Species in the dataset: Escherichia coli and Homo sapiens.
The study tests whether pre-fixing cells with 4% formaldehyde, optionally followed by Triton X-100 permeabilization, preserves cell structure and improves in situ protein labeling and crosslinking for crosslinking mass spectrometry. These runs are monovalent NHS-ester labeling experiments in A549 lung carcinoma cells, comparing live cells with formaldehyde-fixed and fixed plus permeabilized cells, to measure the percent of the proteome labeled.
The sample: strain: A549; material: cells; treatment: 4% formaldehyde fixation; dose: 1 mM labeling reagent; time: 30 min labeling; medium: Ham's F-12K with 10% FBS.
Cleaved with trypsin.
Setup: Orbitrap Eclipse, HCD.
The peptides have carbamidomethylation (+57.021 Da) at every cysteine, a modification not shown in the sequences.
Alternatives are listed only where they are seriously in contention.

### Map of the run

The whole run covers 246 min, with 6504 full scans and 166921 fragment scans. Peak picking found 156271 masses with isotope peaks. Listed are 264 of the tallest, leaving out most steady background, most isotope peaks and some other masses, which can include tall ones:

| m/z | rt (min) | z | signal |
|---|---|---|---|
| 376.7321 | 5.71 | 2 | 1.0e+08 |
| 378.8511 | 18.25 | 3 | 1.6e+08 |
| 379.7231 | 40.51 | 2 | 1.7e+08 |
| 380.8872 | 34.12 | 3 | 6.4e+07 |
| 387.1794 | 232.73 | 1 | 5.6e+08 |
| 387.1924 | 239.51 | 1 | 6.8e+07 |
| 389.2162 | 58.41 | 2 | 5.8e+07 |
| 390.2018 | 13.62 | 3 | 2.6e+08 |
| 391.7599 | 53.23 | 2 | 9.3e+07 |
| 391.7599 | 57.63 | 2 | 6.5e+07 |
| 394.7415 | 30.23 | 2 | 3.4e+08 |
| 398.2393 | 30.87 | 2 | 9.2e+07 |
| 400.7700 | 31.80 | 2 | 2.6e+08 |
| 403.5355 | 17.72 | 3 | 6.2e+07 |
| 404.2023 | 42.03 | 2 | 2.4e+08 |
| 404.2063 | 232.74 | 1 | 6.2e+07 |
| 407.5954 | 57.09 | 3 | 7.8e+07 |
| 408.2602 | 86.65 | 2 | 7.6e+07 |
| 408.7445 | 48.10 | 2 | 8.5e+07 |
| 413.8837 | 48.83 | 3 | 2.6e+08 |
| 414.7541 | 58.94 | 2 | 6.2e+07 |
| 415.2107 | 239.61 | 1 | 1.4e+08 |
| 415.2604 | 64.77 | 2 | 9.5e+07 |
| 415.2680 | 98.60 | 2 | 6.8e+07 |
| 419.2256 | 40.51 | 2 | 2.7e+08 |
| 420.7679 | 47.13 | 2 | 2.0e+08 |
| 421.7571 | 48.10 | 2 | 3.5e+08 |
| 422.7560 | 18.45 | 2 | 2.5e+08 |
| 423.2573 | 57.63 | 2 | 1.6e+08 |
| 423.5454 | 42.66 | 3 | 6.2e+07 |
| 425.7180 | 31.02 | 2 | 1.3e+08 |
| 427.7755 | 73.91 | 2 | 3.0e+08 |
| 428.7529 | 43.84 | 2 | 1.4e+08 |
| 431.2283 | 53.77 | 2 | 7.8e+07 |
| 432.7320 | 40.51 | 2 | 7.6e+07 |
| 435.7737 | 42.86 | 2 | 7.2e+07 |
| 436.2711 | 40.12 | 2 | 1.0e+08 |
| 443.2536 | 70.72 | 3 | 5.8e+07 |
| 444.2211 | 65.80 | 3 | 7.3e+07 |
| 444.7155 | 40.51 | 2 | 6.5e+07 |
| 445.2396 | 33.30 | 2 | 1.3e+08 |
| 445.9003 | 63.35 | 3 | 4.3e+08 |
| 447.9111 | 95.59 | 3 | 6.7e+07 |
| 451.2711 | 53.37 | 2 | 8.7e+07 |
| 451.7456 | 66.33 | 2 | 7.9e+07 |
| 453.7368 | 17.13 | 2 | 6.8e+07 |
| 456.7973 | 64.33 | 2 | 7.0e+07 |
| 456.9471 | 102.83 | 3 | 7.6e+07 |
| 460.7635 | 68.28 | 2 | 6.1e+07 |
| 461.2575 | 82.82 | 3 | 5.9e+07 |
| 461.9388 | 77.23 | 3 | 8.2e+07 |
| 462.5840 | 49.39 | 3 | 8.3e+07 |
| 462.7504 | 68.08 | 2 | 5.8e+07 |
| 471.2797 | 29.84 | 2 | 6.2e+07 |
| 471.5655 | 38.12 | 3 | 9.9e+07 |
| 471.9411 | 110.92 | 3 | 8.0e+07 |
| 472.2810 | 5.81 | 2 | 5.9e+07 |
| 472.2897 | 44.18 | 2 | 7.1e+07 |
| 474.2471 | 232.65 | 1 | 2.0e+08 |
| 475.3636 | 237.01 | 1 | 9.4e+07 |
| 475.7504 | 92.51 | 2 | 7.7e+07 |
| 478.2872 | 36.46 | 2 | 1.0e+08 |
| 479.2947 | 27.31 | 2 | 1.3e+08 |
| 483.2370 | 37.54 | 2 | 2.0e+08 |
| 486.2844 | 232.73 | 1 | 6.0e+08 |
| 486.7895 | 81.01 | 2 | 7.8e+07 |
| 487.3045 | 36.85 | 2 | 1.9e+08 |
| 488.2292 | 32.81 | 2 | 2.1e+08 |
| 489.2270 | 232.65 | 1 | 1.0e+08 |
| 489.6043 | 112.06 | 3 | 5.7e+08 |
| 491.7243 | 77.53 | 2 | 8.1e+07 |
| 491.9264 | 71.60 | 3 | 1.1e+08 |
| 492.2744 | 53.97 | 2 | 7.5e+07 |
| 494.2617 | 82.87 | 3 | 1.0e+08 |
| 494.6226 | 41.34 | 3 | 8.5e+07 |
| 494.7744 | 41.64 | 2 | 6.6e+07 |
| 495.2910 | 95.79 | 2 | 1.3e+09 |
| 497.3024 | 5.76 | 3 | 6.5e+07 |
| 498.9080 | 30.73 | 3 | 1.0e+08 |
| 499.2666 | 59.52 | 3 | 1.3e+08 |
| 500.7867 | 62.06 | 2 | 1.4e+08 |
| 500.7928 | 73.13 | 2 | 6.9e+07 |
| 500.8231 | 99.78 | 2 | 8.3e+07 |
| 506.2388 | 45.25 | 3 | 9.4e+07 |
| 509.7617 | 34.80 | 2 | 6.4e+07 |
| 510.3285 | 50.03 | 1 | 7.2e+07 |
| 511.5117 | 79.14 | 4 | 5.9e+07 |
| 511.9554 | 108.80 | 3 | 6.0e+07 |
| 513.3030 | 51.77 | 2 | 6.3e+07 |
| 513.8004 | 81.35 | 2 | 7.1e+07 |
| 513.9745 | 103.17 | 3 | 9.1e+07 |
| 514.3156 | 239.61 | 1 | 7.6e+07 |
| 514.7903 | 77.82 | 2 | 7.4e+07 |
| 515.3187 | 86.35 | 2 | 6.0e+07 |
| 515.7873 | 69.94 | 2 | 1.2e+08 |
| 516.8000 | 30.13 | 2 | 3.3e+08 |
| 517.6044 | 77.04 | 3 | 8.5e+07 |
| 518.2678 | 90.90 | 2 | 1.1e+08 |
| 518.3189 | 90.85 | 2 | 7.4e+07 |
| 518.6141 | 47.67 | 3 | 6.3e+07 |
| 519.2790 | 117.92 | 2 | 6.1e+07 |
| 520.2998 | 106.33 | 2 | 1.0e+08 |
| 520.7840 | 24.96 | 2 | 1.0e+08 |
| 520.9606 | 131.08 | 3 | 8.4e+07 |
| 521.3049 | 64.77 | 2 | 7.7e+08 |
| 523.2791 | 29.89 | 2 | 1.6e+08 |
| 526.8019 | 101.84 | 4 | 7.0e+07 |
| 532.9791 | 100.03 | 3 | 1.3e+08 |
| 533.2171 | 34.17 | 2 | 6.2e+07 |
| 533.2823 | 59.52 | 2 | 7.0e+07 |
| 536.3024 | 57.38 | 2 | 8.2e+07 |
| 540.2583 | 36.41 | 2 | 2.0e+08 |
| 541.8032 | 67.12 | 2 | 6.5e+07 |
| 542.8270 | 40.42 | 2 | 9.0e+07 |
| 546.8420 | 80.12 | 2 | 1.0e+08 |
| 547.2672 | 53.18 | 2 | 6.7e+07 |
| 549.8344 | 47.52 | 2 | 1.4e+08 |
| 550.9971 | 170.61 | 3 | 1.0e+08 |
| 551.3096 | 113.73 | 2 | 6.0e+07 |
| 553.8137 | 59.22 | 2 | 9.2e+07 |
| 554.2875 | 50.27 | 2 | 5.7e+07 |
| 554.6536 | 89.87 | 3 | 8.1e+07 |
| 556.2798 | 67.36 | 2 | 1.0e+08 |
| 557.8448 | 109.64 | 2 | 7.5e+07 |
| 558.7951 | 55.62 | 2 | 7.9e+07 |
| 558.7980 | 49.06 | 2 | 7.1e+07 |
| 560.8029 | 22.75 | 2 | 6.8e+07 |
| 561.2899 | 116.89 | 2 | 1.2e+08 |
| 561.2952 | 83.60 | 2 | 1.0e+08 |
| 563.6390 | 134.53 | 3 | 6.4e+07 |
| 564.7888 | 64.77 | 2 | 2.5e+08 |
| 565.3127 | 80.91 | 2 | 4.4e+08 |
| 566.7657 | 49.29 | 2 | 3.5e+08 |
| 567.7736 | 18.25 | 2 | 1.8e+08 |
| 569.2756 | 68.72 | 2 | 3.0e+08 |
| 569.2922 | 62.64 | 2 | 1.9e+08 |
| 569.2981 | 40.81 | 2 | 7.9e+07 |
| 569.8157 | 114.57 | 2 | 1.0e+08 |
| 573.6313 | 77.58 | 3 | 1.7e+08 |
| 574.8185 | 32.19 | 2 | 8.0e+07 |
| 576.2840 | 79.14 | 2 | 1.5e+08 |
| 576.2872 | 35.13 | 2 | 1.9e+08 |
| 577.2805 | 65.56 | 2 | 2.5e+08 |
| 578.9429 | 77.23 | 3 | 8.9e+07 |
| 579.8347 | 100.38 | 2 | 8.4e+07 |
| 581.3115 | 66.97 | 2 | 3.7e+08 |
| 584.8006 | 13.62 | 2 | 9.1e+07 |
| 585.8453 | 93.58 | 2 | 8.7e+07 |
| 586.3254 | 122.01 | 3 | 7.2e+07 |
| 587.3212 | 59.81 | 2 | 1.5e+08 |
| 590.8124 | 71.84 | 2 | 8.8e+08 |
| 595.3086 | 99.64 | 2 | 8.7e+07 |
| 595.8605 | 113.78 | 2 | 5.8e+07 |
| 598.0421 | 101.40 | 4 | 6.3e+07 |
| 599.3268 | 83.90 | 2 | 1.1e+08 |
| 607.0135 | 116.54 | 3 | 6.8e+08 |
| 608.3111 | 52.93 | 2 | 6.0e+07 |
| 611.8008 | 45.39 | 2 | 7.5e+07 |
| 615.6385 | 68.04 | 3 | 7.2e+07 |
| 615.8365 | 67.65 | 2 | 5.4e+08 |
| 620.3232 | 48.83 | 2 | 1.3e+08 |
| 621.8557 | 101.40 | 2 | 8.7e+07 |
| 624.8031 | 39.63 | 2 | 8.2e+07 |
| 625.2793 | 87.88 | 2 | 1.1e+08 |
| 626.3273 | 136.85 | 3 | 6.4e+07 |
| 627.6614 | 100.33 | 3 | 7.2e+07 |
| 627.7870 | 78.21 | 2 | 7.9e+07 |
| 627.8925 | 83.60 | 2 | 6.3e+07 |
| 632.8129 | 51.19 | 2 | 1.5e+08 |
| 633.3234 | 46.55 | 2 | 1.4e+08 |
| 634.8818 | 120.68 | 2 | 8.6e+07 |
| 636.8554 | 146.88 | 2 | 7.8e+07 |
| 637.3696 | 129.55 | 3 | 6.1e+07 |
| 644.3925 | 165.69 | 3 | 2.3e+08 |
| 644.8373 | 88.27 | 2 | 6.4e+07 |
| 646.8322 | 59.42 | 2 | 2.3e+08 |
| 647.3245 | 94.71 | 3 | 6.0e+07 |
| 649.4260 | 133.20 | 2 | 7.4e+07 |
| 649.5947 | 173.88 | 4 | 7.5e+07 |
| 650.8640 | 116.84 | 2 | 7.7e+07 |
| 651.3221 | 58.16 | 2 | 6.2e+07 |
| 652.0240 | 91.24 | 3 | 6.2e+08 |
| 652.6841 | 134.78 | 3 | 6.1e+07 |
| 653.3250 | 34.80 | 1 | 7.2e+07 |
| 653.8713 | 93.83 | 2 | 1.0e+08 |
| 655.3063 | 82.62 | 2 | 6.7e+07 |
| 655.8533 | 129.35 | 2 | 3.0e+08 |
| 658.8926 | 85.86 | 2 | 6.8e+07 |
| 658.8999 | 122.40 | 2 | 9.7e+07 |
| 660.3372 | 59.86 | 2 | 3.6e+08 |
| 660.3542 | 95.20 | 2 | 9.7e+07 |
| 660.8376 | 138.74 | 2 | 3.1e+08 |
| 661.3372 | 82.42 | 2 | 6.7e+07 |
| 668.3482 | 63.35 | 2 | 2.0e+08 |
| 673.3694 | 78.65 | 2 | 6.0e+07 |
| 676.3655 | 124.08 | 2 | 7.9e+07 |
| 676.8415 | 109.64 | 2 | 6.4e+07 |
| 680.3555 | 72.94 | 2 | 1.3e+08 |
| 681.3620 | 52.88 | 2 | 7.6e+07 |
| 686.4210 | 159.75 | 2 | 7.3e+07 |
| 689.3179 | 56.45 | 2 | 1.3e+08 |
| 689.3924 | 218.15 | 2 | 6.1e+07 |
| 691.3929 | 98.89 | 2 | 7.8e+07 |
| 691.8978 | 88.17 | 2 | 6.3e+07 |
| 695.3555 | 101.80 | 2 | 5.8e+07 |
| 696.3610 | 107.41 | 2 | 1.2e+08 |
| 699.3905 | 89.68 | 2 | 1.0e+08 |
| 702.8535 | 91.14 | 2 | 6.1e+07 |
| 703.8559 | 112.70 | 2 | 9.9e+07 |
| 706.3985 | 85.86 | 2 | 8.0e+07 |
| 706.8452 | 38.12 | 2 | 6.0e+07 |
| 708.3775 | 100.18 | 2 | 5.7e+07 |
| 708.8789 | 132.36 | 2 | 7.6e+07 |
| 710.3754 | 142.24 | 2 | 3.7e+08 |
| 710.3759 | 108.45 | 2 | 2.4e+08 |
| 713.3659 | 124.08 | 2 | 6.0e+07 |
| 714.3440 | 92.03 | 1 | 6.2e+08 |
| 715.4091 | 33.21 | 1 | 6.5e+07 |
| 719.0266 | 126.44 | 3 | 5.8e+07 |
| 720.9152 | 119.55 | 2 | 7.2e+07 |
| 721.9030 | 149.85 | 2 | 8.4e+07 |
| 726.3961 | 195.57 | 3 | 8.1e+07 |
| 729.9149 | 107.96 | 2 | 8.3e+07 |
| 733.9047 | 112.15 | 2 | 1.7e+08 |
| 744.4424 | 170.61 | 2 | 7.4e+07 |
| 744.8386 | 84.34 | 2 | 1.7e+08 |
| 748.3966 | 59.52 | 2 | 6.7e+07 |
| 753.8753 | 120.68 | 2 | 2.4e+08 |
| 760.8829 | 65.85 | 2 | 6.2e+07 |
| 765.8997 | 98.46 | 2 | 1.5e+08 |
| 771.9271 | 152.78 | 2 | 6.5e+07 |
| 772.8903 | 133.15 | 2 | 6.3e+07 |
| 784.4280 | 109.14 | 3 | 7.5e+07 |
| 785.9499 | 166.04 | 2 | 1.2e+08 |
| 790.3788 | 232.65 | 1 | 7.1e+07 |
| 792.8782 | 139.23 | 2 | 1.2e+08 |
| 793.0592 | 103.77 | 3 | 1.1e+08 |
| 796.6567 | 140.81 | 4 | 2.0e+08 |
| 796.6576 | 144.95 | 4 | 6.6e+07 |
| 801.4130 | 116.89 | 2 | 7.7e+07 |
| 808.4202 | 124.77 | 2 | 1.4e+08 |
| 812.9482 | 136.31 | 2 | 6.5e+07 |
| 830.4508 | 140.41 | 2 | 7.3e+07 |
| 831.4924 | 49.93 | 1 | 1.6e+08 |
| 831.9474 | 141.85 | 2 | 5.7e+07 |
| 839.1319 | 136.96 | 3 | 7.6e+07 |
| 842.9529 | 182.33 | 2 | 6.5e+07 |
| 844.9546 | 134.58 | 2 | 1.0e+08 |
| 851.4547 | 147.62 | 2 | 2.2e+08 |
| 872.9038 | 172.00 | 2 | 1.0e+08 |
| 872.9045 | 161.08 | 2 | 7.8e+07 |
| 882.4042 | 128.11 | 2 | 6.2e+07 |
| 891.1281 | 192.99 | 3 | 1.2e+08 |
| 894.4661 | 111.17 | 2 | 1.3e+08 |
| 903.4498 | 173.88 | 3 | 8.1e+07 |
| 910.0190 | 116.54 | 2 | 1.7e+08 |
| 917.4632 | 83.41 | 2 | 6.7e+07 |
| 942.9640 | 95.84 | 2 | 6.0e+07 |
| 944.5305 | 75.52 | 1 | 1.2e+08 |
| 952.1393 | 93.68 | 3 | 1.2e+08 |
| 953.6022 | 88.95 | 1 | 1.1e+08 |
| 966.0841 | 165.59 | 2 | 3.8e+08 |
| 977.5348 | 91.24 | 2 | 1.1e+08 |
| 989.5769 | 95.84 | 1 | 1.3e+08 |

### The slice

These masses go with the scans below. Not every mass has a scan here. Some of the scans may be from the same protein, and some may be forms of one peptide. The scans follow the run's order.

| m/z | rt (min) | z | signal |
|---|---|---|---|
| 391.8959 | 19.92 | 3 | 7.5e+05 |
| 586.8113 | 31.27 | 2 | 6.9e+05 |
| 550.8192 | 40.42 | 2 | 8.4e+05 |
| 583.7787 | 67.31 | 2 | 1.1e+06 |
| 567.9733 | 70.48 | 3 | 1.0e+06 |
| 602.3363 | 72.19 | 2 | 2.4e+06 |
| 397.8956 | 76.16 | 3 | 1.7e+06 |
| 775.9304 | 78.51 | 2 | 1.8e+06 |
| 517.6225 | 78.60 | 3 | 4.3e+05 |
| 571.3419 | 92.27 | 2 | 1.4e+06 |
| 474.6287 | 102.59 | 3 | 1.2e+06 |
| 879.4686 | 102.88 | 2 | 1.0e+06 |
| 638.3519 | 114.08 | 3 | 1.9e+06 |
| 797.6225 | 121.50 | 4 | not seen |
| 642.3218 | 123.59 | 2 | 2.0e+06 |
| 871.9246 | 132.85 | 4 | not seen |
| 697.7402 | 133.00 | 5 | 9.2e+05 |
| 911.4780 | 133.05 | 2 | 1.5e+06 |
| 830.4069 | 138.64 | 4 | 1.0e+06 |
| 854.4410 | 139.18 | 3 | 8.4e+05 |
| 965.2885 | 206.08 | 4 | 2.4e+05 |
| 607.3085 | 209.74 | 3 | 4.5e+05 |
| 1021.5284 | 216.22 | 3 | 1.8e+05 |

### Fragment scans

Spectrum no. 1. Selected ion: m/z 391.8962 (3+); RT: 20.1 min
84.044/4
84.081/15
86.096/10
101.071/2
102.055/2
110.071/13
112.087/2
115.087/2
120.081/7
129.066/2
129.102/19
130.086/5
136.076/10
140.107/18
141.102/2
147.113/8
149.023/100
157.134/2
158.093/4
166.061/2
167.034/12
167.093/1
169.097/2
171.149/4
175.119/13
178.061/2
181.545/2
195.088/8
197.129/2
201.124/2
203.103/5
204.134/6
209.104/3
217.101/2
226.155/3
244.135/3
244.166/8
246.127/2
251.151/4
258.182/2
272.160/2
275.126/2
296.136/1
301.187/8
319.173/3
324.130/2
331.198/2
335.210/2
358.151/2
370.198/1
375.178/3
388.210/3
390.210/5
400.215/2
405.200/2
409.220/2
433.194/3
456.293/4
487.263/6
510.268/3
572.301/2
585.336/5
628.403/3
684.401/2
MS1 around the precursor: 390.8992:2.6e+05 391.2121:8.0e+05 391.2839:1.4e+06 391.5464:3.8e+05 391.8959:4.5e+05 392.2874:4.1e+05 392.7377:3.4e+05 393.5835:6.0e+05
Peptide candidates:
1) HASHISK[Propionyl]LPK	75%
2) none of these	25%
Protein: Poly [ADP-ribose] polymerase 1 (PARP1, P09874), if the peptide is right
Ions assigned:
129.102,y1-H2O+
84.081,Imm-K-NH3
110.071,Imm-H
86.096,Imm-L/I
147.113,y1+
244.166,y2+
130.086,y1-NH3+
433.194,b4+
226.155,y2-H2O+
628.403,y5+
209.104,b2+
405.200,a4+
409.220,b7++
217.101,b4++
400.215,b7-H2O++
296.136,b3+

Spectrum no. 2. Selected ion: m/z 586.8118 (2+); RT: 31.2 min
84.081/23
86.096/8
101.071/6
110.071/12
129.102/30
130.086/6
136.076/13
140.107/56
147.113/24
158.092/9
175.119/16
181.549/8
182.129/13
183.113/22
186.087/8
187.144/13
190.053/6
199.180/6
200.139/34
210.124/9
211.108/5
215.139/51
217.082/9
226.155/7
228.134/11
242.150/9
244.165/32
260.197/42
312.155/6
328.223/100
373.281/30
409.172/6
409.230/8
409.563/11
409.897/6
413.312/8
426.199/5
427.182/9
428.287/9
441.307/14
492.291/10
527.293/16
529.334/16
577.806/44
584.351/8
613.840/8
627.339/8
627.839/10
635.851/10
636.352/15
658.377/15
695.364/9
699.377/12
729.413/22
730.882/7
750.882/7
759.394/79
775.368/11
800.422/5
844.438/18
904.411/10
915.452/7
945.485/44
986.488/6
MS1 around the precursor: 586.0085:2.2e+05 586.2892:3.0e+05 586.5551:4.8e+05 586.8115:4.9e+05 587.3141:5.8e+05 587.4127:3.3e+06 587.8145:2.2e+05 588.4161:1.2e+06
Peptide candidates:
1) QVTDAETK[Propionyl]PK	90%
Protein: Mitotic checkpoint protein BUB3 (BUB3, O43684)
Ions assigned:
945.485,y8+
577.806,precursor-H2O++
200.139,a2+
244.165,y2+
129.102,y1-H2O+
147.113,y1+
84.081,Imm-K-NH3
729.413,y6+
844.438,y7+
529.334,y4+
658.377,y5+
228.134,b2+
428.287,y3+
210.124,b2-H2O+
427.182,b4-NH3+
226.155,y2-H2O+
130.086,y1-NH3+
312.155,b3-NH3+
101.071,a1+
426.199,b4-H2O+
211.108,b2-NH3+

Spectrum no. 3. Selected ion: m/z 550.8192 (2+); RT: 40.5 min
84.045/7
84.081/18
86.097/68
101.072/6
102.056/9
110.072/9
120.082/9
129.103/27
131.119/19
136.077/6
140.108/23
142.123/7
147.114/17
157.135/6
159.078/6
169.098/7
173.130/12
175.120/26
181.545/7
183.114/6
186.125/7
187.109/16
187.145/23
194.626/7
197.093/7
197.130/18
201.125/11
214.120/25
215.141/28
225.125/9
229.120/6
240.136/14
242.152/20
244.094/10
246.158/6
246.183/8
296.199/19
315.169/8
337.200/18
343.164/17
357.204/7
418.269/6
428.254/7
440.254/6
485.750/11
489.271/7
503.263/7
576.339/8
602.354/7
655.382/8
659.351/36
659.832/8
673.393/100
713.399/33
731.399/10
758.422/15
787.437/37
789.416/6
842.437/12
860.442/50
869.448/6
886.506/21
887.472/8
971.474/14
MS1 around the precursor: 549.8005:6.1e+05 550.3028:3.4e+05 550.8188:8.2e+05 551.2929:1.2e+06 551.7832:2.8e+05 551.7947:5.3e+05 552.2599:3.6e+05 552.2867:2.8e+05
Peptide candidates:
1) LTVNPGTK[Propionyl]SK	90%
Protein: Poly [ADP-ribose] polymerase 1 (PARP1, P09874)
Ions assigned:
673.393,y6+
86.097,Imm-L/I
787.437,y7+
215.141,b2+
129.103,y1-H2O+
187.145,a2+
886.506,y8+
296.199,b3-H2O+
197.130,b2-H2O+
337.200,y6++
84.081,Imm-K-NH3
147.114,y1+
576.339,y5+
655.382,y6-H2O+
315.169,int(TVN)
428.254,b4+
418.269,y3+
440.254,int(PGTK[Propionyl])

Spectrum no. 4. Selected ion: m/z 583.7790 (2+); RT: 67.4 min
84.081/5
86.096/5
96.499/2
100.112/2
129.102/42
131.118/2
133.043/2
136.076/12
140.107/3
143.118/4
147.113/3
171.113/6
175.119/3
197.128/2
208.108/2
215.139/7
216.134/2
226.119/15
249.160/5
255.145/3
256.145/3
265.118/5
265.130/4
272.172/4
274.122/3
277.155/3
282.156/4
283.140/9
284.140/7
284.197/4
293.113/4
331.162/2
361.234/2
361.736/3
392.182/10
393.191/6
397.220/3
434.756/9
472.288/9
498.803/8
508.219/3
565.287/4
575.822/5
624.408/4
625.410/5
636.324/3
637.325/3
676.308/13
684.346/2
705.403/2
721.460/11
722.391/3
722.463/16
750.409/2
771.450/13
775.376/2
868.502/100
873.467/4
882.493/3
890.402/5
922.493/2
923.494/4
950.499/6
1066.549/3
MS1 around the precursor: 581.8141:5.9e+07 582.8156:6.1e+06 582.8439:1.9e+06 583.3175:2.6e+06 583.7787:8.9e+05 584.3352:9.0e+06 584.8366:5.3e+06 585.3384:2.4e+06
Peptide candidates:
1) LYDVPAN[Deamidated]SMR	85%
2) none of these	15%
Protein: Mitotic checkpoint protein BUB3 (BUB3, O43684)
Ions assigned:
676.308,y6+
136.076,Imm-Y
392.182,b3+
393.191,y3+
86.096,Imm-L/I
249.160,a2+
890.402,y8+
175.119,y1+
508.219,y4+
277.155,b2+
775.376,y7+

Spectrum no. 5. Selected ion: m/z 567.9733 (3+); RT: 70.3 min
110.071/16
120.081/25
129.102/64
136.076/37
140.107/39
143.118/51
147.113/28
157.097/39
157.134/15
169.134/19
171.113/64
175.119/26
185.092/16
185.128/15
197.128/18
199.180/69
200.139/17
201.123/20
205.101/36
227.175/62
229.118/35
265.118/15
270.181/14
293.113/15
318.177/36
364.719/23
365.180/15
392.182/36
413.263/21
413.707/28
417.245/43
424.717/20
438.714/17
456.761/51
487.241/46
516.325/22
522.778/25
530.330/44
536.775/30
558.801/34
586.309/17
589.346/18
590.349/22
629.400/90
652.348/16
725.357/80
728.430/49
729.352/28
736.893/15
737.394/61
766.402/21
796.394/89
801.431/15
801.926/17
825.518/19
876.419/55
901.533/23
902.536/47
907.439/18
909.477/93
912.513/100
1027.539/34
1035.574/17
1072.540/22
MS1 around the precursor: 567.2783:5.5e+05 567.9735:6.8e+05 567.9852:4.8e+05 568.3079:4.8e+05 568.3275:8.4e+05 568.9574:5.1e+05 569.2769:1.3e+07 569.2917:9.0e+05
Peptide candidates:
1) VAVEYLDPSPEVQKK	99%
Protein: Mitotic checkpoint protein BUB3 (BUB3, O43684)
Ions assigned:
912.513,y8+
171.113,b2+
129.102,y1-H2O+
456.761,y8++
143.118,a2+
728.430,y6+
136.076,Imm-Y
392.182,int(VEY)
1027.539,y9+
147.113,y1+
364.719,y6++
766.402,y13++
801.926,y14++
652.348,y11++
270.181,b3+
Probable second peptide in the scan: VKDRDDFPVVLVGNK (3+), giving y3+ 318.177, y4+ 417.245, y5+ 530.330, y6+ 629.400, b6+ 729.352, y8+ 825.518, b7+ 876.419, b9+ 1072.540

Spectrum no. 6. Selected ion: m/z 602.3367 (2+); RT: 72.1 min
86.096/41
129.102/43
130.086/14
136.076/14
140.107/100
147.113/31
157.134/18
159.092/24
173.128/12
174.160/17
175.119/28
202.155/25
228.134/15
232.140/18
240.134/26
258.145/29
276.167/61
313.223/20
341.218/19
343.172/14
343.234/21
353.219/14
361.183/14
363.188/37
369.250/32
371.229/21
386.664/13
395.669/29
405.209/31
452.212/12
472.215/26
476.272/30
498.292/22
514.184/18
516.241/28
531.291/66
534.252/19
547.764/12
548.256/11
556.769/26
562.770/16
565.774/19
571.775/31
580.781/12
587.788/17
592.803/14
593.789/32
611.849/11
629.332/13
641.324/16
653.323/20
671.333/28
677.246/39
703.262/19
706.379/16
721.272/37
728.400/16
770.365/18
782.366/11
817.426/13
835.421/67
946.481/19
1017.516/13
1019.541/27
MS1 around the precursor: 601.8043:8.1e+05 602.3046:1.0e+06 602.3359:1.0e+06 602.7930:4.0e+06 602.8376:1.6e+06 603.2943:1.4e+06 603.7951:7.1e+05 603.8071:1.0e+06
Peptide candidates:
1) K[Propionyl]K[Propionyl]EMVLSEK	90%
Protein: Dolichyl-diphosphooligosaccharide--protein glycosyltransferase subunit MAGT1 (MAGT1, Q9H0U3)
Ions assigned:
835.421,y7+
129.102,y1-H2O+
86.096,Imm-L/I
363.188,y3+
369.250,b2+
147.113,y1+
476.272,y4+
258.145,y2-H2O+
1019.541,y8+
498.292,b3+
157.134,a1+
728.400,b5+
706.379,y6+
130.086,y1-NH3+
629.332,b4+

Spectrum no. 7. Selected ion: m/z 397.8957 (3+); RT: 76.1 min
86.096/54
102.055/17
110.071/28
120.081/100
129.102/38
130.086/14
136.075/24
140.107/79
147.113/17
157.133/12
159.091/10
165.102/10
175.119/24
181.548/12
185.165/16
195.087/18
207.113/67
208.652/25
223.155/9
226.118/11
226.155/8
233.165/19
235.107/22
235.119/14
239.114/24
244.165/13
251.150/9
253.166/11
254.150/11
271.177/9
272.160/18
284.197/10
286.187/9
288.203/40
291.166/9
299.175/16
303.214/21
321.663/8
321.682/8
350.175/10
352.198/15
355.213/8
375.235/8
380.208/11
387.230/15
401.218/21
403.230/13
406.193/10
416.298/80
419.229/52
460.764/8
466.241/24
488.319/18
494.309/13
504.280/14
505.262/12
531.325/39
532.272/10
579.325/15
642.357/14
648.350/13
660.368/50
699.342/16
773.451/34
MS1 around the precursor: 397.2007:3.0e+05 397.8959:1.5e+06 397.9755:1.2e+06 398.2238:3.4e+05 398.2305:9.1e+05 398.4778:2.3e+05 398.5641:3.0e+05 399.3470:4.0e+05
Peptide candidates:
1) ALSFIN[Deamidated]ELRK	55%
2) ALSIFN[Deamidated]ELRK	20%
3) none of these	25%
Ions assigned, taking the likeliest candidate:
120.081,Imm-F
416.298,y3+
207.113,int(SF-CO)
86.096,Imm-L/I
419.229,b4+
660.368,y5+
129.102,y1-H2O+
773.451,y6+
208.652,y3++
235.107,int(SF)
303.214,y2+
401.218,b4-H2O+
272.160,b3+
102.055,Imm-E
147.113,y1+
387.230,y6++
642.357,y5-H2O+
130.086,y1-NH3+
504.280,y8++
244.165,a3+
157.133,a2+
254.150,b3-H2O+
286.187,y2-NH3+
460.764,y7++
321.682,y5-H2O++

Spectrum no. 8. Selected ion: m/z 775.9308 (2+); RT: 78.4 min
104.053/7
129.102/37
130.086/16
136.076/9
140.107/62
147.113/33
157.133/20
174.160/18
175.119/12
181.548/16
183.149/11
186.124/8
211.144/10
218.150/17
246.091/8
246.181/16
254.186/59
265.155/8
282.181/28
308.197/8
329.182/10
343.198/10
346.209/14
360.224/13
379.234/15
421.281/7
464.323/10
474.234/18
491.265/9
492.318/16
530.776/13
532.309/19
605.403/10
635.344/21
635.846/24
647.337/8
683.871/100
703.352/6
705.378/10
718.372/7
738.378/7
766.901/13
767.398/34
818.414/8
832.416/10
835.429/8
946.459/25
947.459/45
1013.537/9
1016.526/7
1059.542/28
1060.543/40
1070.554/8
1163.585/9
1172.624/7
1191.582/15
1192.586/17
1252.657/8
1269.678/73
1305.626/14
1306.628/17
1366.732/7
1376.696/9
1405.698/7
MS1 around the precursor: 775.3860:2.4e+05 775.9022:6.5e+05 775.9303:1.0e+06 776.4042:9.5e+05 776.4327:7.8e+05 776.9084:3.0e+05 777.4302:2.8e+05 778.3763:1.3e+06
Peptide candidates:
1) K[Propionyl]PPLLNNADSVQAK	90%
Protein: Poly [ADP-ribose] polymerase 1 (PARP1, P09874)
Ions assigned:
683.871,y13++
1269.678,y12+
254.186,a2+
129.102,y1-H2O+
147.113,y1+
1059.542,y10+
282.181,b2+
946.459,y9+
635.846,y12++ isotope
635.344,y12++
157.133,a1+
532.309,y5+
218.150,y2+
492.318,b4+
130.086,y1-NH3+
379.234,b3+
346.209,y3+
183.149,int(PL-CO)
605.403,b5+
211.144,int(PL)
464.323,a4+
832.416,y8+
329.182,y3-NH3+
265.155,b2-NH3+
1252.657,y12-NH3+
647.337,y6+
308.197,int(PPL)
718.372,y7+
1172.624,y11+
421.281,int(PPLL)
1366.732,y13+

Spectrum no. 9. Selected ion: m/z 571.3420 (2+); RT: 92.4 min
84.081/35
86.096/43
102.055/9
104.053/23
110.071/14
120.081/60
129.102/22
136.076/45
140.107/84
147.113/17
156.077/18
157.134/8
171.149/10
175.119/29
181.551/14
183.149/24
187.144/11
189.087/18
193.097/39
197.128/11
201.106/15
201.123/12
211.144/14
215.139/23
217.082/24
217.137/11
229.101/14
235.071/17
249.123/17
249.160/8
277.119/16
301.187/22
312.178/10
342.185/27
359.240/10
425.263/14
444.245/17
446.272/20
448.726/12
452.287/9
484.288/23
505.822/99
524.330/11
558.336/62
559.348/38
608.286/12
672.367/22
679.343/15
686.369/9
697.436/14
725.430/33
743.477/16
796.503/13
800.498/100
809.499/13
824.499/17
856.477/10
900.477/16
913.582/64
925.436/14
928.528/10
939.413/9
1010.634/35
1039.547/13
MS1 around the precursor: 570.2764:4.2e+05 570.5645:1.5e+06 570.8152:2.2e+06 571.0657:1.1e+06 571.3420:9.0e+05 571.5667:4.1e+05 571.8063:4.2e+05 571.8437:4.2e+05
Peptide candidates:
1) MPLGK[Propionyl]LSK[Propionyl]R	90%
Protein: Poly [ADP-ribose] polymerase 1 (PARP1, P09874)
Ions assigned:
800.498,y6+
505.822,y8++
913.582,y7+
86.096,Imm-L/I
1010.634,y8+
175.119,y1+
342.185,b3+
484.288,b8++
104.053,Imm-M
446.272,y3+
743.477,y5+
201.106,a2+
229.101,b2+
359.240,y2+
452.287,int(PLGK[Propionyl])

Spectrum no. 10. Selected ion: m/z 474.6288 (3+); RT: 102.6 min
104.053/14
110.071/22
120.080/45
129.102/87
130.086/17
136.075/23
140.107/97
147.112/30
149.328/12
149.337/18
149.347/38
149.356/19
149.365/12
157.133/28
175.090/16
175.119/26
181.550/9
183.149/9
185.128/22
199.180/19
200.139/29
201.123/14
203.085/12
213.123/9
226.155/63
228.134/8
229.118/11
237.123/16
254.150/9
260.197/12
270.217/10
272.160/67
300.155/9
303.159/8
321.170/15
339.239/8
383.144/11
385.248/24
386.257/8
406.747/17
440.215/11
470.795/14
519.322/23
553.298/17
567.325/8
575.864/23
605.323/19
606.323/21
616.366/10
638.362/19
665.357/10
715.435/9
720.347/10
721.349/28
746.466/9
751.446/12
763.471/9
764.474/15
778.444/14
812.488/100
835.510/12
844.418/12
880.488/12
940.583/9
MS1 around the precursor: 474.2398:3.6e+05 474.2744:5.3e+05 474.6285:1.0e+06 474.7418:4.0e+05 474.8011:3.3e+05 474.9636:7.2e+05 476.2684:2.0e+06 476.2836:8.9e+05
Peptide candidates:
1) SK[Propionyl]LPKPVQDLIK	90%
Protein: Poly [ADP-ribose] polymerase 1 (PARP1, P09874)
Ions assigned:
812.488,y7+
129.102,y1-H2O+
272.160,b2+
147.112,y1+
385.248,b3+
575.864,y10++
519.322,y9++
406.747,y7++
553.298,int(PVQDL)
130.086,y1-NH3+
470.795,y8++
260.197,y2+
440.215,int(PVQD)
665.357,int(PKPVQD)
616.366,y5+
254.150,b2-H2O+
940.583,y8+
715.435,y6+
339.239,int(LPK)

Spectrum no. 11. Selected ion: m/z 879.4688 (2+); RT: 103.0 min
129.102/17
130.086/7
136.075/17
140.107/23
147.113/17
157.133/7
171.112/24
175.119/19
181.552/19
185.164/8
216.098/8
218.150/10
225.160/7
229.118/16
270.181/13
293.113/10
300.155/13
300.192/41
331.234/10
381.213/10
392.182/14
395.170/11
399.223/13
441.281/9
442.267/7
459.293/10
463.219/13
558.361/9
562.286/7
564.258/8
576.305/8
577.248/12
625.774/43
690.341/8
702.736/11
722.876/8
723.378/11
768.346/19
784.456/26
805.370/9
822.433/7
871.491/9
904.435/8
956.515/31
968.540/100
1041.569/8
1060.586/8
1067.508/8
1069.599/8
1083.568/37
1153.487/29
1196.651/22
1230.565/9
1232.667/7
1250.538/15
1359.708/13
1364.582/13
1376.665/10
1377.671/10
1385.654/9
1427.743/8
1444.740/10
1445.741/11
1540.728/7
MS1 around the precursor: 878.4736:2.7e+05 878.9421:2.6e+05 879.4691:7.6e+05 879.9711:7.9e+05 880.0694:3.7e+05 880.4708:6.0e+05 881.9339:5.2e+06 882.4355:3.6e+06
Against scan 5, the neutral mass is about 56.02 Da heavier. Recurring here: that scan's b2+, b3+ and y1+. Moved by the same mass: that scan's y6+ to 784.456, y8+ to 968.540, y9+ to 1083.568.
Peptide candidates:
1) VAVEYLDPSPEVQK[Propionyl]K	90%
Protein: Mitotic checkpoint protein BUB3 (BUB3, O43684)
Ions assigned:
968.540,y8+
1083.568,y9+
784.456,y6+
171.112,b2+
1196.651,y10+
129.102,y1-H2O+
136.075,Imm-Y
147.113,y1+
392.182,int(VEY)
270.181,b3+
463.219,int(AVEY)
1359.708,y11+
399.223,b4+
300.155,int(AVE)
331.234,y2+
459.293,y3+
381.213,b4-H2O+
558.361,y4+
441.281,y3-H2O+
871.491,y7+
130.086,y1-NH3+
562.286,b5+
442.267,y3-NH3+

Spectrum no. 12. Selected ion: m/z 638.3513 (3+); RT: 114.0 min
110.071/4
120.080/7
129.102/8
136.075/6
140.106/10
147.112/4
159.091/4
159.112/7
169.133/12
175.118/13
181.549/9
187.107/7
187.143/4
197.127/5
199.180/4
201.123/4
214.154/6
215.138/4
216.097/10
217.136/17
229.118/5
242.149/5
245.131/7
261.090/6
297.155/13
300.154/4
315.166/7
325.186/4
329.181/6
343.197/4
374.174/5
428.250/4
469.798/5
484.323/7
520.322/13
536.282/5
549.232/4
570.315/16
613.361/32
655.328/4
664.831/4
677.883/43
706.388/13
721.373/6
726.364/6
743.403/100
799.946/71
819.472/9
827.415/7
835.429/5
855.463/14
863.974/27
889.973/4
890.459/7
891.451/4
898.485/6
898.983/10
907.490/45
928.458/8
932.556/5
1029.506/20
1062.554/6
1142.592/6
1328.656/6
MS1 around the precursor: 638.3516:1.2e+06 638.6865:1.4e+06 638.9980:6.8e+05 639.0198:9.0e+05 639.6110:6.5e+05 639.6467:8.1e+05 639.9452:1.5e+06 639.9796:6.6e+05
Peptide candidates:
1) VSQLMEWTNK[Propionyl]RPVIR	85%
2) none of these	15%
Protein: Dolichyl-diphosphooligosaccharide--protein glycosyltransferase subunit MAGT1 (MAGT1, Q9H0U3)
Ions assigned:
743.403,y11++
799.946,y12++
907.490,y14++
677.883,y10++
613.361,y9++
863.974,y13++
217.136,int(LM-CO)
855.463,y13-NH3++
175.118,y1+
520.322,y8++
297.155,b3-H2O+
169.133,int(PV-CO)
898.983,y14-NH3++
216.097,int(SQ)
159.112,a2+
245.131,int(LM)
484.323,y4+
315.166,b3+
187.107,b2+
261.090,int(ME)
898.485,y14-H2O++
329.181,int(SQL)
214.154,int(QL-CO)
197.127,int(PV)
242.149,int(QL)
374.174,int(LME)
469.798,y7++
159.091,Imm-W
428.250,b4+

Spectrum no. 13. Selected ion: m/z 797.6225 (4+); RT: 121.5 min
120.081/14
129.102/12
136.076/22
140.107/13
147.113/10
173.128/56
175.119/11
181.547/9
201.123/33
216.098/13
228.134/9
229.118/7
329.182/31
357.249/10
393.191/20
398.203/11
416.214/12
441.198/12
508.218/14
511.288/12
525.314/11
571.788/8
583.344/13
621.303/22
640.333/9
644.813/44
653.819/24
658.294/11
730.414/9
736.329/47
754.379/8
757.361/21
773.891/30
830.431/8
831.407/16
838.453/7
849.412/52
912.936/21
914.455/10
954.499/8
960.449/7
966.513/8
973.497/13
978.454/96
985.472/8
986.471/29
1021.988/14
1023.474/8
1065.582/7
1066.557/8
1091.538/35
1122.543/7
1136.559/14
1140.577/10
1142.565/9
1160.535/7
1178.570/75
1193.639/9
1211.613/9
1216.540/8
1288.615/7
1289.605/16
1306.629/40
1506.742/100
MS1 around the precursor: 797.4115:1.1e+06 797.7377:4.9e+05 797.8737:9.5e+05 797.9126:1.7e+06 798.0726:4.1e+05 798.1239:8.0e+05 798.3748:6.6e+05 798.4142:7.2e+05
Peptide candidates:
1) YQHTGAVLDCAFYDPTHAWSGGLDHQLK	99%
Protein: Mitotic checkpoint protein BUB3 (BUB3, O43684)
Ions assigned:
773.891,y14++
986.471,y17++
136.076,Imm-Y
757.361,b7+
912.936,y16++
831.407,y15++
120.081,Imm-F
1021.988,y18++
129.102,y1-H2O+
525.314,y4+
658.294,b6+
1140.577,y10+
147.113,y1+
1211.613,y11+
985.472,b9+
1216.540,b11+
954.499,y9+

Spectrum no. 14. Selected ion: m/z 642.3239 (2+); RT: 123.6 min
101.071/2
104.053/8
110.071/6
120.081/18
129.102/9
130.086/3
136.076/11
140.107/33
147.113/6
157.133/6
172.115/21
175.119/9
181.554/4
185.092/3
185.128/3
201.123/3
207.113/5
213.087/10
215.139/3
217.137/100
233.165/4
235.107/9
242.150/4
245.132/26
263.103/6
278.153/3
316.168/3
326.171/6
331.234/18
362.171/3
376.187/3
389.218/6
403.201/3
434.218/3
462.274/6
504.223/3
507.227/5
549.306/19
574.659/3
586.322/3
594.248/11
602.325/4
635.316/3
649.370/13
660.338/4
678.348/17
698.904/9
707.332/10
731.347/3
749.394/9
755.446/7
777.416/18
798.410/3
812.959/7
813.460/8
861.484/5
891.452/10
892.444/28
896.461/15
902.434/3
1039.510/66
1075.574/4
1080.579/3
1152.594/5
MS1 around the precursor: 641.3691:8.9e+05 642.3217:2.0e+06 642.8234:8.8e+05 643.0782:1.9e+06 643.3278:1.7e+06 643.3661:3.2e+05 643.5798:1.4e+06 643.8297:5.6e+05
Peptide candidates:
1) MIFDVESMK[Propionyl]K	90%
Protein: Poly [ADP-ribose] polymerase 1 (PARP1, P09874)
Ions assigned:
217.137,a2+
1039.510,y8+
892.444,y7+
245.132,b2+
549.306,y4+
120.081,Imm-F
777.416,y6+
331.234,y2+
678.348,y5+
235.107,int(FD-CO)
129.102,y1-H2O+
104.053,Imm-M
462.274,y3+
263.103,int(FD)
147.113,y1+
1152.594,y9+
507.227,b4+
660.338,y5-H2O+
403.201,int(SMK[Propionyl])
130.086,y1-NH3+
362.171,int(FDV)
316.168,int(MK[Propionyl])
376.187,int(IFD)

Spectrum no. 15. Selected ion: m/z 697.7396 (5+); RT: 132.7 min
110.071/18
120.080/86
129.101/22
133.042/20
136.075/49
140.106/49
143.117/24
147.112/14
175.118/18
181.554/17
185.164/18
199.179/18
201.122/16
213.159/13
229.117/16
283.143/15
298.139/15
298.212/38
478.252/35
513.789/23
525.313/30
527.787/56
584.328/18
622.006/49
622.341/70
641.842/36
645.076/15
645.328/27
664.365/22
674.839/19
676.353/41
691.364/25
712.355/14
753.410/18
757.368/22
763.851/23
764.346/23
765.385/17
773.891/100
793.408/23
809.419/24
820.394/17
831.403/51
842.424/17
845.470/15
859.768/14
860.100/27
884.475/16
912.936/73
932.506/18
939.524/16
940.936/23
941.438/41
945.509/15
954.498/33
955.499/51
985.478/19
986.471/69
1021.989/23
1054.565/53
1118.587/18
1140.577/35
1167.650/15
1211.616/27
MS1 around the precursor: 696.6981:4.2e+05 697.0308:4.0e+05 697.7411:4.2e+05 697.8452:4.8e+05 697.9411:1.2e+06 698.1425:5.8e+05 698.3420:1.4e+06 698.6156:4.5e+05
Against scan 13, the neutral mass is about 297.20 Da heavier. Shared peaks include scan 13's y9+, y10+, y11+, y14++, y15++, y16++, y17++ and y18++. Moved by the same mass: that scan's b6+ to 955.499 (b8+ here), b7+ to 1054.565 (b9+ here).
Peptide candidates:
1) LK[Propionyl]YQHTGAVLDCAFYDPTHAWSGGLDHQLK	85%
2) none of these	15%
Protein: Mitotic checkpoint protein BUB3 (BUB3, O43684)
Ions assigned:
773.891,y14++
120.080,Imm-F
912.936,y16++
986.471,y17++
527.787,b9++
1054.565,b9+
955.499,b8+
831.403,y15++
136.075,Imm-Y
298.212,b2+
641.842,b11++
478.252,b8++
1140.577,y10+
954.498,y9+
525.313,y4+
1211.616,y11+
1021.989,y18++
129.101,y1-H2O+
133.042,Imm-C(cam)
674.839,y12++
185.164,int(VL-CO)
584.328,b10++
110.071,Imm-H
229.117,int(LD)
201.122,int(LD-CO)
1167.650,b10+
147.112,y1+
213.159,int(VL)

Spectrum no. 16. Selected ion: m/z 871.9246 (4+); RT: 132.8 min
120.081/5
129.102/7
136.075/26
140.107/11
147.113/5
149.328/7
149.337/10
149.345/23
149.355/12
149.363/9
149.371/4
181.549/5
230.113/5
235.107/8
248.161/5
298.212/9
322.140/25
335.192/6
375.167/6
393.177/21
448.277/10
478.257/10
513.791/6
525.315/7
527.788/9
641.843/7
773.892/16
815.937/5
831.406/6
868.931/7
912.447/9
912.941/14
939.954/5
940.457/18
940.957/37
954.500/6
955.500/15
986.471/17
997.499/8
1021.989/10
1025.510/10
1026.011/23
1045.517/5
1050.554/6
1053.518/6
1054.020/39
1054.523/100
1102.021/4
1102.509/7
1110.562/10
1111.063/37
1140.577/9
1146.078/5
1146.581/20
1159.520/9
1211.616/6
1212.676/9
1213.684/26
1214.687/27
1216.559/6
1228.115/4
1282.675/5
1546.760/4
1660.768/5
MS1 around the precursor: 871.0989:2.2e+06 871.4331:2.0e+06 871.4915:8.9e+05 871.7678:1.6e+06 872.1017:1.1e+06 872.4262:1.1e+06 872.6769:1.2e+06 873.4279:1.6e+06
Same neutral mass as scan 15, in a different charge state and at about the same time. The peaks in common include scan 15's y9+, y10+, y11+, y14++, y15++, y16++, y17++ and y18++.
Peptide candidates:
1) LK[Propionyl]YQHTGAVLDCAFYDPTHAWSGGLDHQLK	85%
2) none of these	15%
Protein: Mitotic checkpoint protein BUB3 (BUB3, O43684)
Ions assigned:
136.075,Imm-Y
986.471,y17++
773.892,y14++
955.500,b8+
912.941,y16++
478.257,b8++
1021.989,y18++
298.212,b2+
912.447,b15++
1159.520,y20++
527.788,b9++
1140.577,y10+
641.843,b11++
129.102,y1-H2O+
525.315,y4+
954.500,y9+
831.406,y15++
1211.616,y11+
1282.675,b11+
230.113,int(TGA)
147.113,y1+
120.081,Imm-F

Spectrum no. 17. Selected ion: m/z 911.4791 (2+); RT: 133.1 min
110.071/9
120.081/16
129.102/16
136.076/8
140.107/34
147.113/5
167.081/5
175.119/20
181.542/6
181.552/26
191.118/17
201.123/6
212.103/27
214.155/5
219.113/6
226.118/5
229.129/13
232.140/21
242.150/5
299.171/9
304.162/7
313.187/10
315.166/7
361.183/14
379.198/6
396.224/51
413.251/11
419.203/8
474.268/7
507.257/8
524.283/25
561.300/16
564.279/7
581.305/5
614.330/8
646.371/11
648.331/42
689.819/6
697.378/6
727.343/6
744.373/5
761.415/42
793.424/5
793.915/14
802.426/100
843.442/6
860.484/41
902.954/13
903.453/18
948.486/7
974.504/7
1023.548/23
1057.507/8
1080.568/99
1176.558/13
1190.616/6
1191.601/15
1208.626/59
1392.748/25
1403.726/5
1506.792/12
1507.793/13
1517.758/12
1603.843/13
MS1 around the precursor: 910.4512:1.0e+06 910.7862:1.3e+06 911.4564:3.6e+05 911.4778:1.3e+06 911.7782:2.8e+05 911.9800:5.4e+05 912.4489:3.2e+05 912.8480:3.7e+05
Peptide candidates:
1) AFPNK[Propionyl]QGYVLSSIEGR	90%
Protein: Mitotic checkpoint protein BUB3 (BUB3, O43684)
Ions assigned:
802.426,y14++
1080.568,y10+
1208.626,y11+
396.224,int(PNK[Propionyl])
761.415,y7+
648.331,y6+
860.484,y8+
212.103,int(PN)
1392.748,y12+
524.283,int(PNK[Propionyl]Q)
1023.548,y9+
232.140,y2+
175.119,y1+
191.118,a2+
120.081,Imm-F
561.300,y5+
1191.601,y11-NH3+
361.183,y3+
793.915,y14-NH3++
1603.843,y14+
1507.793,y13+ isotope
1506.792,y13+
313.187,int(K[Propionyl]Q)
299.171,int(NK[Propionyl])
136.076,Imm-Y
614.330,b5+
474.268,y4+
1190.616,y11-H2O+
219.113,b2+
201.123,int(LS)
793.424,y14-H2O++
581.305,int(PNK[Propionyl]QG)

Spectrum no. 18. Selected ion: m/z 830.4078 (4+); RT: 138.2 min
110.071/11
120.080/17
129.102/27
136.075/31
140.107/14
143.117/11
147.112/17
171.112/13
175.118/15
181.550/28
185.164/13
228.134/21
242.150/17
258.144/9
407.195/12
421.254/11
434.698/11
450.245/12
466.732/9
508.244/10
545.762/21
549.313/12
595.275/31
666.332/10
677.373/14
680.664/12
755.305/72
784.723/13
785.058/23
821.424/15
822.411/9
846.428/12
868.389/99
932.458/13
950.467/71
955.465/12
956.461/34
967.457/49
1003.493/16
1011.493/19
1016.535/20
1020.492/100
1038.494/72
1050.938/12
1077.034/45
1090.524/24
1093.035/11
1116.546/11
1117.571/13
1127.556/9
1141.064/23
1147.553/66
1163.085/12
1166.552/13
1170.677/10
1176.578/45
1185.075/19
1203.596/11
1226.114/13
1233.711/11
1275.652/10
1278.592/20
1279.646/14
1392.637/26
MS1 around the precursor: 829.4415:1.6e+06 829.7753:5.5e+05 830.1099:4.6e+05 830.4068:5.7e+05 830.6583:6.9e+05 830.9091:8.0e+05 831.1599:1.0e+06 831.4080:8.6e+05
Peptide candidates:
1) LGLHQQGSEPSYLDRTEQLQAVLCSTMEK	99%
Protein: WD repeat-containing protein 18 (WDR18, Q9BV38)
Ions assigned:
1020.492,b18++
868.389,y7+
1038.494,y9+
755.305,y6+
950.467,b9+
967.457,y8+
1176.578,b21++
1077.034,b19++
956.461,b17++
136.075,Imm-Y
595.275,y5+
129.102,y1-H2O+
1141.064,b20++
785.058,b21+++ isotope
1011.493,y17++
1185.075,y20++
147.112,y1+
242.150,int(QL)
821.424,b8+
1279.646,y11+
677.373,b6+
171.112,b2+
784.723,b21+++
1166.552,y10+
1226.114,b22++
932.458,b9-H2O+
549.313,b5+
407.195,y3+
680.664,b18+++
1116.546,b11-H2O+
143.117,a2+
1093.035,y18++
421.254,b4+
110.071,Imm-H
434.698,y7++
508.244,y4+
466.732,b9-H2O++
258.144,y2-H2O+

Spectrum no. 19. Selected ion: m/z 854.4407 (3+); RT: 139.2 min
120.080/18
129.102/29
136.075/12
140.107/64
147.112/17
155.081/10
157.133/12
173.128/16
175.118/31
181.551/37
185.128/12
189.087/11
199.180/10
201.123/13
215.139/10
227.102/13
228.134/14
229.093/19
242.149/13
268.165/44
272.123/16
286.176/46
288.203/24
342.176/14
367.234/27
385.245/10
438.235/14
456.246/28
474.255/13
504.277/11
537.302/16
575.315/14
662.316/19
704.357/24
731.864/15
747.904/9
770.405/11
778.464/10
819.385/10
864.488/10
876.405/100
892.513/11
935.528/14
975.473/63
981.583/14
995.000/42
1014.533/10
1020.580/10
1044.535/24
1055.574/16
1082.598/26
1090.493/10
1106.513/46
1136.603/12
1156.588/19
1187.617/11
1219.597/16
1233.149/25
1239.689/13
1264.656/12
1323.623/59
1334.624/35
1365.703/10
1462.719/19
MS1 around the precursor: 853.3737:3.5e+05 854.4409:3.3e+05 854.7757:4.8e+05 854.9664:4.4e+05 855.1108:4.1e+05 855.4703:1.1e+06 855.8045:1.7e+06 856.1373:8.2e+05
Peptide candidates:
1) STTK[Propionyl]VGNIEIKDLMVGDEASELR	90%
Protein: Actin-related protein 2 (ACTR2, P61160)
Ions assigned:
876.405,y8+
975.473,y9+
1106.513,y10+
286.176,int(TK[Propionyl])
268.165,int(TK[Propionyl]-H2O)
995.000,y18++
1334.624,y12+
175.118,y1+
456.246,b4-H2O+
367.234,int(TK[Propionyl]V-H2O)
288.203,y2+
704.357,y6+
1044.535,y19++
1462.719,y13+
1219.597,y11+
272.123,b3-H2O+
731.864,y13++
228.134,int(NI)
575.315,y5+
474.255,b4+
1136.603,y20++
504.277,y4+
189.087,b2+
819.385,y7+
385.245,int(TK[Propionyl]V)

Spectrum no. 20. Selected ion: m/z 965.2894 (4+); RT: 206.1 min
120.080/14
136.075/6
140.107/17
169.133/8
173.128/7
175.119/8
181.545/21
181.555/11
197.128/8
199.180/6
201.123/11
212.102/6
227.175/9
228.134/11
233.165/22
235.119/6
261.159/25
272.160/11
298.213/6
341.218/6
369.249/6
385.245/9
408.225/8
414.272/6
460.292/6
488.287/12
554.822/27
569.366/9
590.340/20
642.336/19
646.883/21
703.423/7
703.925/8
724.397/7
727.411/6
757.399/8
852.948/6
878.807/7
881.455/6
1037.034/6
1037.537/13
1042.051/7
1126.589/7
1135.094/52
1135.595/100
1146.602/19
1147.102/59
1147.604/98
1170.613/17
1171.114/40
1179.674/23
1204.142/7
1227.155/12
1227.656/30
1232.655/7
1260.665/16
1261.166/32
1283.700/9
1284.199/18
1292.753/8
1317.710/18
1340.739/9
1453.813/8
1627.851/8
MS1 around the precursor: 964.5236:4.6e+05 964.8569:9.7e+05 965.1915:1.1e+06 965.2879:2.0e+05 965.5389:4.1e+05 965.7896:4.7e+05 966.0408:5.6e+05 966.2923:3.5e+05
Peptide candidates:
1) TVALK[Propionyl]GPVTNAAILLAPVSMLSSDFRPSLPLPHFNK	35%
2) none of these	65%
Protein: WD repeat-containing protein 18 (WDR18, Q9BV38), if the peptide is right
Ions assigned:
1135.595,y20++ isotope
1135.094,y20++
1171.114,y21++ isotope
1227.656,y22++ isotope
554.822,b11++
261.159,y2+
1179.674,b12+
646.883,b13++
590.340,b12++
642.336,y5+
1284.199,y23++ isotope
1170.613,y21++
120.080,Imm-F
1037.537,y18++ isotope
1227.155,y22++
272.160,b3+
201.123,b2+
569.366,b5+
385.245,b4+
1283.700,y23++
408.225,y3+
703.925,b14++ isotope
1292.753,b13+
173.128,a2+
703.423,b14++
1126.589,y20-NH3++
298.213,int(AIL)
1037.034,y18++
369.249,int(ALK[Propionyl])

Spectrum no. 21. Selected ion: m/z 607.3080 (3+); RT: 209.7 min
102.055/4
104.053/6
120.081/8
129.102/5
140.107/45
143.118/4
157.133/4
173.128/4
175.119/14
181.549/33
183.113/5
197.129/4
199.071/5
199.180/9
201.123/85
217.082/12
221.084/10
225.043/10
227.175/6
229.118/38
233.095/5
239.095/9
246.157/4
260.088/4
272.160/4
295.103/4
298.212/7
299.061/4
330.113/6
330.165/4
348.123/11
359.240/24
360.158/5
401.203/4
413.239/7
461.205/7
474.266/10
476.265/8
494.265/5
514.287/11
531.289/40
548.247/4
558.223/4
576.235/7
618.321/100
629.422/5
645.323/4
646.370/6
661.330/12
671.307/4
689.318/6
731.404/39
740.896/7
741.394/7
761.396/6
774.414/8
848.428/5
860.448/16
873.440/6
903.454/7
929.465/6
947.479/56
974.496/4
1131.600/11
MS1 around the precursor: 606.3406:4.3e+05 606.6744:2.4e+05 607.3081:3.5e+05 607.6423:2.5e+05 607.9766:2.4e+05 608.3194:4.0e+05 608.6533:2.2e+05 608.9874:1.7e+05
Peptide candidates:
1) DLMTDLK[Propionyl]SEISGDLAR	90%
Protein: Annexin A6 (ANXA6, P08133)
Ions assigned:
618.321,y6+
201.123,a2+
947.479,y9+
531.289,y5+
731.404,y7+
229.118,b2+
359.240,y3+
860.448,y8+
175.119,y1+
217.082,int(TD)
348.123,int(MTD)
1131.600,y10+
514.287,int(TDLK[Propionyl])
474.266,y4+
461.205,b4+
576.235,b5+
413.239,int(DLK[Propionyl])
298.212,int(LK[Propionyl])
104.053,Imm-M
689.318,b6+
929.465,y9-H2O+
330.113,int(MTD-H2O)
873.440,b7+
199.071,int(TD-H2O)
360.158,b3+
233.095,int(MT)
246.157,y2+
330.165,int(TDL)
401.203,int(K[Propionyl]SE)
645.323,b11++
671.307,b6-H2O+
558.223,b5-H2O+
260.088,int(SGD)
272.160,int(K[Propionyl]S)
102.055,Imm-E

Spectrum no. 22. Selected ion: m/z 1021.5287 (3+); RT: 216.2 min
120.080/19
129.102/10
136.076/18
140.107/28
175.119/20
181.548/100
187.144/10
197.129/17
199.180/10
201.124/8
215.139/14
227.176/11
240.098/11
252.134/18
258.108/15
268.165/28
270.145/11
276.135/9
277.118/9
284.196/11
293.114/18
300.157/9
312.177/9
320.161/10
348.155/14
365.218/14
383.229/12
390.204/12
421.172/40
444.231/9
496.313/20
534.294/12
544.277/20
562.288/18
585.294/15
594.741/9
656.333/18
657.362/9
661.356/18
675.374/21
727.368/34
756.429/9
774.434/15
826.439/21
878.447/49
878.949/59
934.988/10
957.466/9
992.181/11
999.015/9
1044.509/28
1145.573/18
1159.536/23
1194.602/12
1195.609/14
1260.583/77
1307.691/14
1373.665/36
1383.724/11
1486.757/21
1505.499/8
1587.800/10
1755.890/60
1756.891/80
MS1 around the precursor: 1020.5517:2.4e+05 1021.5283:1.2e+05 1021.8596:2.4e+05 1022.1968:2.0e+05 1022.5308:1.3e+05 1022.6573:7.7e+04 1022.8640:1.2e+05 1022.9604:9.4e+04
Peptide candidates:
1) LTAFELVYEQIPATLITDSMVAAAMAHR	99%
Protein: Methylthioribose-1-phosphate isomerase (MRI1, Q9BV20)
Ions assigned:
1756.891,y17+ isotope
1260.583,y12+
1755.890,y17+
878.949,y17++ isotope
878.447,y17++
421.172,int(YEQ)
1373.665,y13+
727.368,y7+
1044.509,y10+
268.165,b3-H2O+
1159.536,y11+
1486.757,y14+
826.439,y8+
675.374,b6+
496.313,int(PATLI)
175.119,y1+
544.277,b5-H2O+
120.080,Imm-F
252.134,int(PAT-H2O)
562.288,b5+
136.076,Imm-Y
656.333,y6+
293.114,int(YE)
197.129,b2-H2O+
774.434,b7+
258.108,int(EQ)
585.294,y5+
348.155,int(AFE)
1195.609,b10+ isotope
1307.691,b11+
215.139,b2+
390.204,int(FEL)
534.294,a5+
383.229,int(IPAT)
1194.602,b10+
270.145,int(PAT)
227.176,int(LI)
240.098,int(EQ-H2O)
1587.800,y15+
934.988,y18++
320.161,y6-NH3++
199.180,int(LI-CO)
187.144,a2+
999.015,y19++
756.429,b7-H2O+
277.118,int(FE)
657.362,b6-H2O+
957.466,y9+
312.177,y2+

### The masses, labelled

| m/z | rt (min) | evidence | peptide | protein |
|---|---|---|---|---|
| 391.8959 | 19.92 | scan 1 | HASHISK[Propionyl]LPK (uncertain) | PARP1, if the peptide is right |
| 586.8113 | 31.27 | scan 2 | QVTDAETK[Propionyl]PK | BUB3 |
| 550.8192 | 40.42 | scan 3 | LTVNPGTK[Propionyl]SK | PARP1 |
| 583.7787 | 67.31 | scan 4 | LYDVPAN[Deamidated]SMR | BUB3 |
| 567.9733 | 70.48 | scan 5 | VAVEYLDPSPEVQKK | BUB3 |
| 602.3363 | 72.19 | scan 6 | K[Propionyl]K[Propionyl]EMVLSEK | MAGT1 |
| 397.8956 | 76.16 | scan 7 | ALSFIN[Deamidated]ELRK (uncertain) | - |
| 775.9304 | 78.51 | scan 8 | K[Propionyl]PPLLNNADSVQAK | PARP1 |
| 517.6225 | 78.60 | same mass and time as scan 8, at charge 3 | K[Propionyl]PPLLNNADSVQAK | PARP1 |
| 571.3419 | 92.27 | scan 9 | MPLGK[Propionyl]LSK[Propionyl]R | PARP1 |
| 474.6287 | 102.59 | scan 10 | SK[Propionyl]LPKPVQDLIK | PARP1 |
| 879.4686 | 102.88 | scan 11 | VAVEYLDPSPEVQK[Propionyl]K | BUB3 |
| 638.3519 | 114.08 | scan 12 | VSQLMEWTNK[Propionyl]RPVIR | MAGT1 |
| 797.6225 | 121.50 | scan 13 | YQHTGAVLDCAFYDPTHAWSGGLDHQLK | BUB3 |
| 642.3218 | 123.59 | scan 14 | MIFDVESMK[Propionyl]K | PARP1 |
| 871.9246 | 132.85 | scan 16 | LK[Propionyl]YQHTGAVLDCAFYDPTHAWSGGLDHQLK | BUB3 |
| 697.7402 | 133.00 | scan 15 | LK[Propionyl]YQHTGAVLDCAFYDPTHAWSGGLDHQLK | BUB3 |
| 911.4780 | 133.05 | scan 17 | AFPNK[Propionyl]QGYVLSSIEGR | BUB3 |
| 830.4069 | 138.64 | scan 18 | LGLHQQGSEPSYLDRTEQLQAVLCSTMEK | WDR18 |
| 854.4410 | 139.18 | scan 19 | STTK[Propionyl]VGNIEIKDLMVGDEASELR | ACTR2 |
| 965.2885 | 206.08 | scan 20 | TVALK[Propionyl]GPVTNAAILLAPVSMLSSDFRPSLPLPHFNK (only a guess) | WDR18, if the peptide is right |
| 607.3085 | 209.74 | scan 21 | DLMTDLK[Propionyl]SEISGDLAR | ANXA6 |
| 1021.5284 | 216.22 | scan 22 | LTAFELVYEQIPATLITDSMVAAAMAHR | MRI1 |

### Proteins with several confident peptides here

- Scans 2, 4, 5, 11, 13, 15, 16 and 17: 6 peptides of Mitotic checkpoint protein BUB3 (BUB3, O43684). These scans cover residues 41-80, 187-217 and 315-324 of its 328 residues.
- Scans 3, 8, 9, 10 and 14: 5 peptides of Poly [ADP-ribose] polymerase 1 (PARP1, P09874). These scans cover residues 655-684, 696-704 and 748-761 of its 1014 residues. Scan 1 may belong here too.
- Scans 6 and 12: 2 peptides of Dolichyl-diphosphooligosaccharide--protein glycosyltransferase subunit MAGT1 (MAGT1, Q9H0U3). These scans cover residues 32-55 of its 335 residues.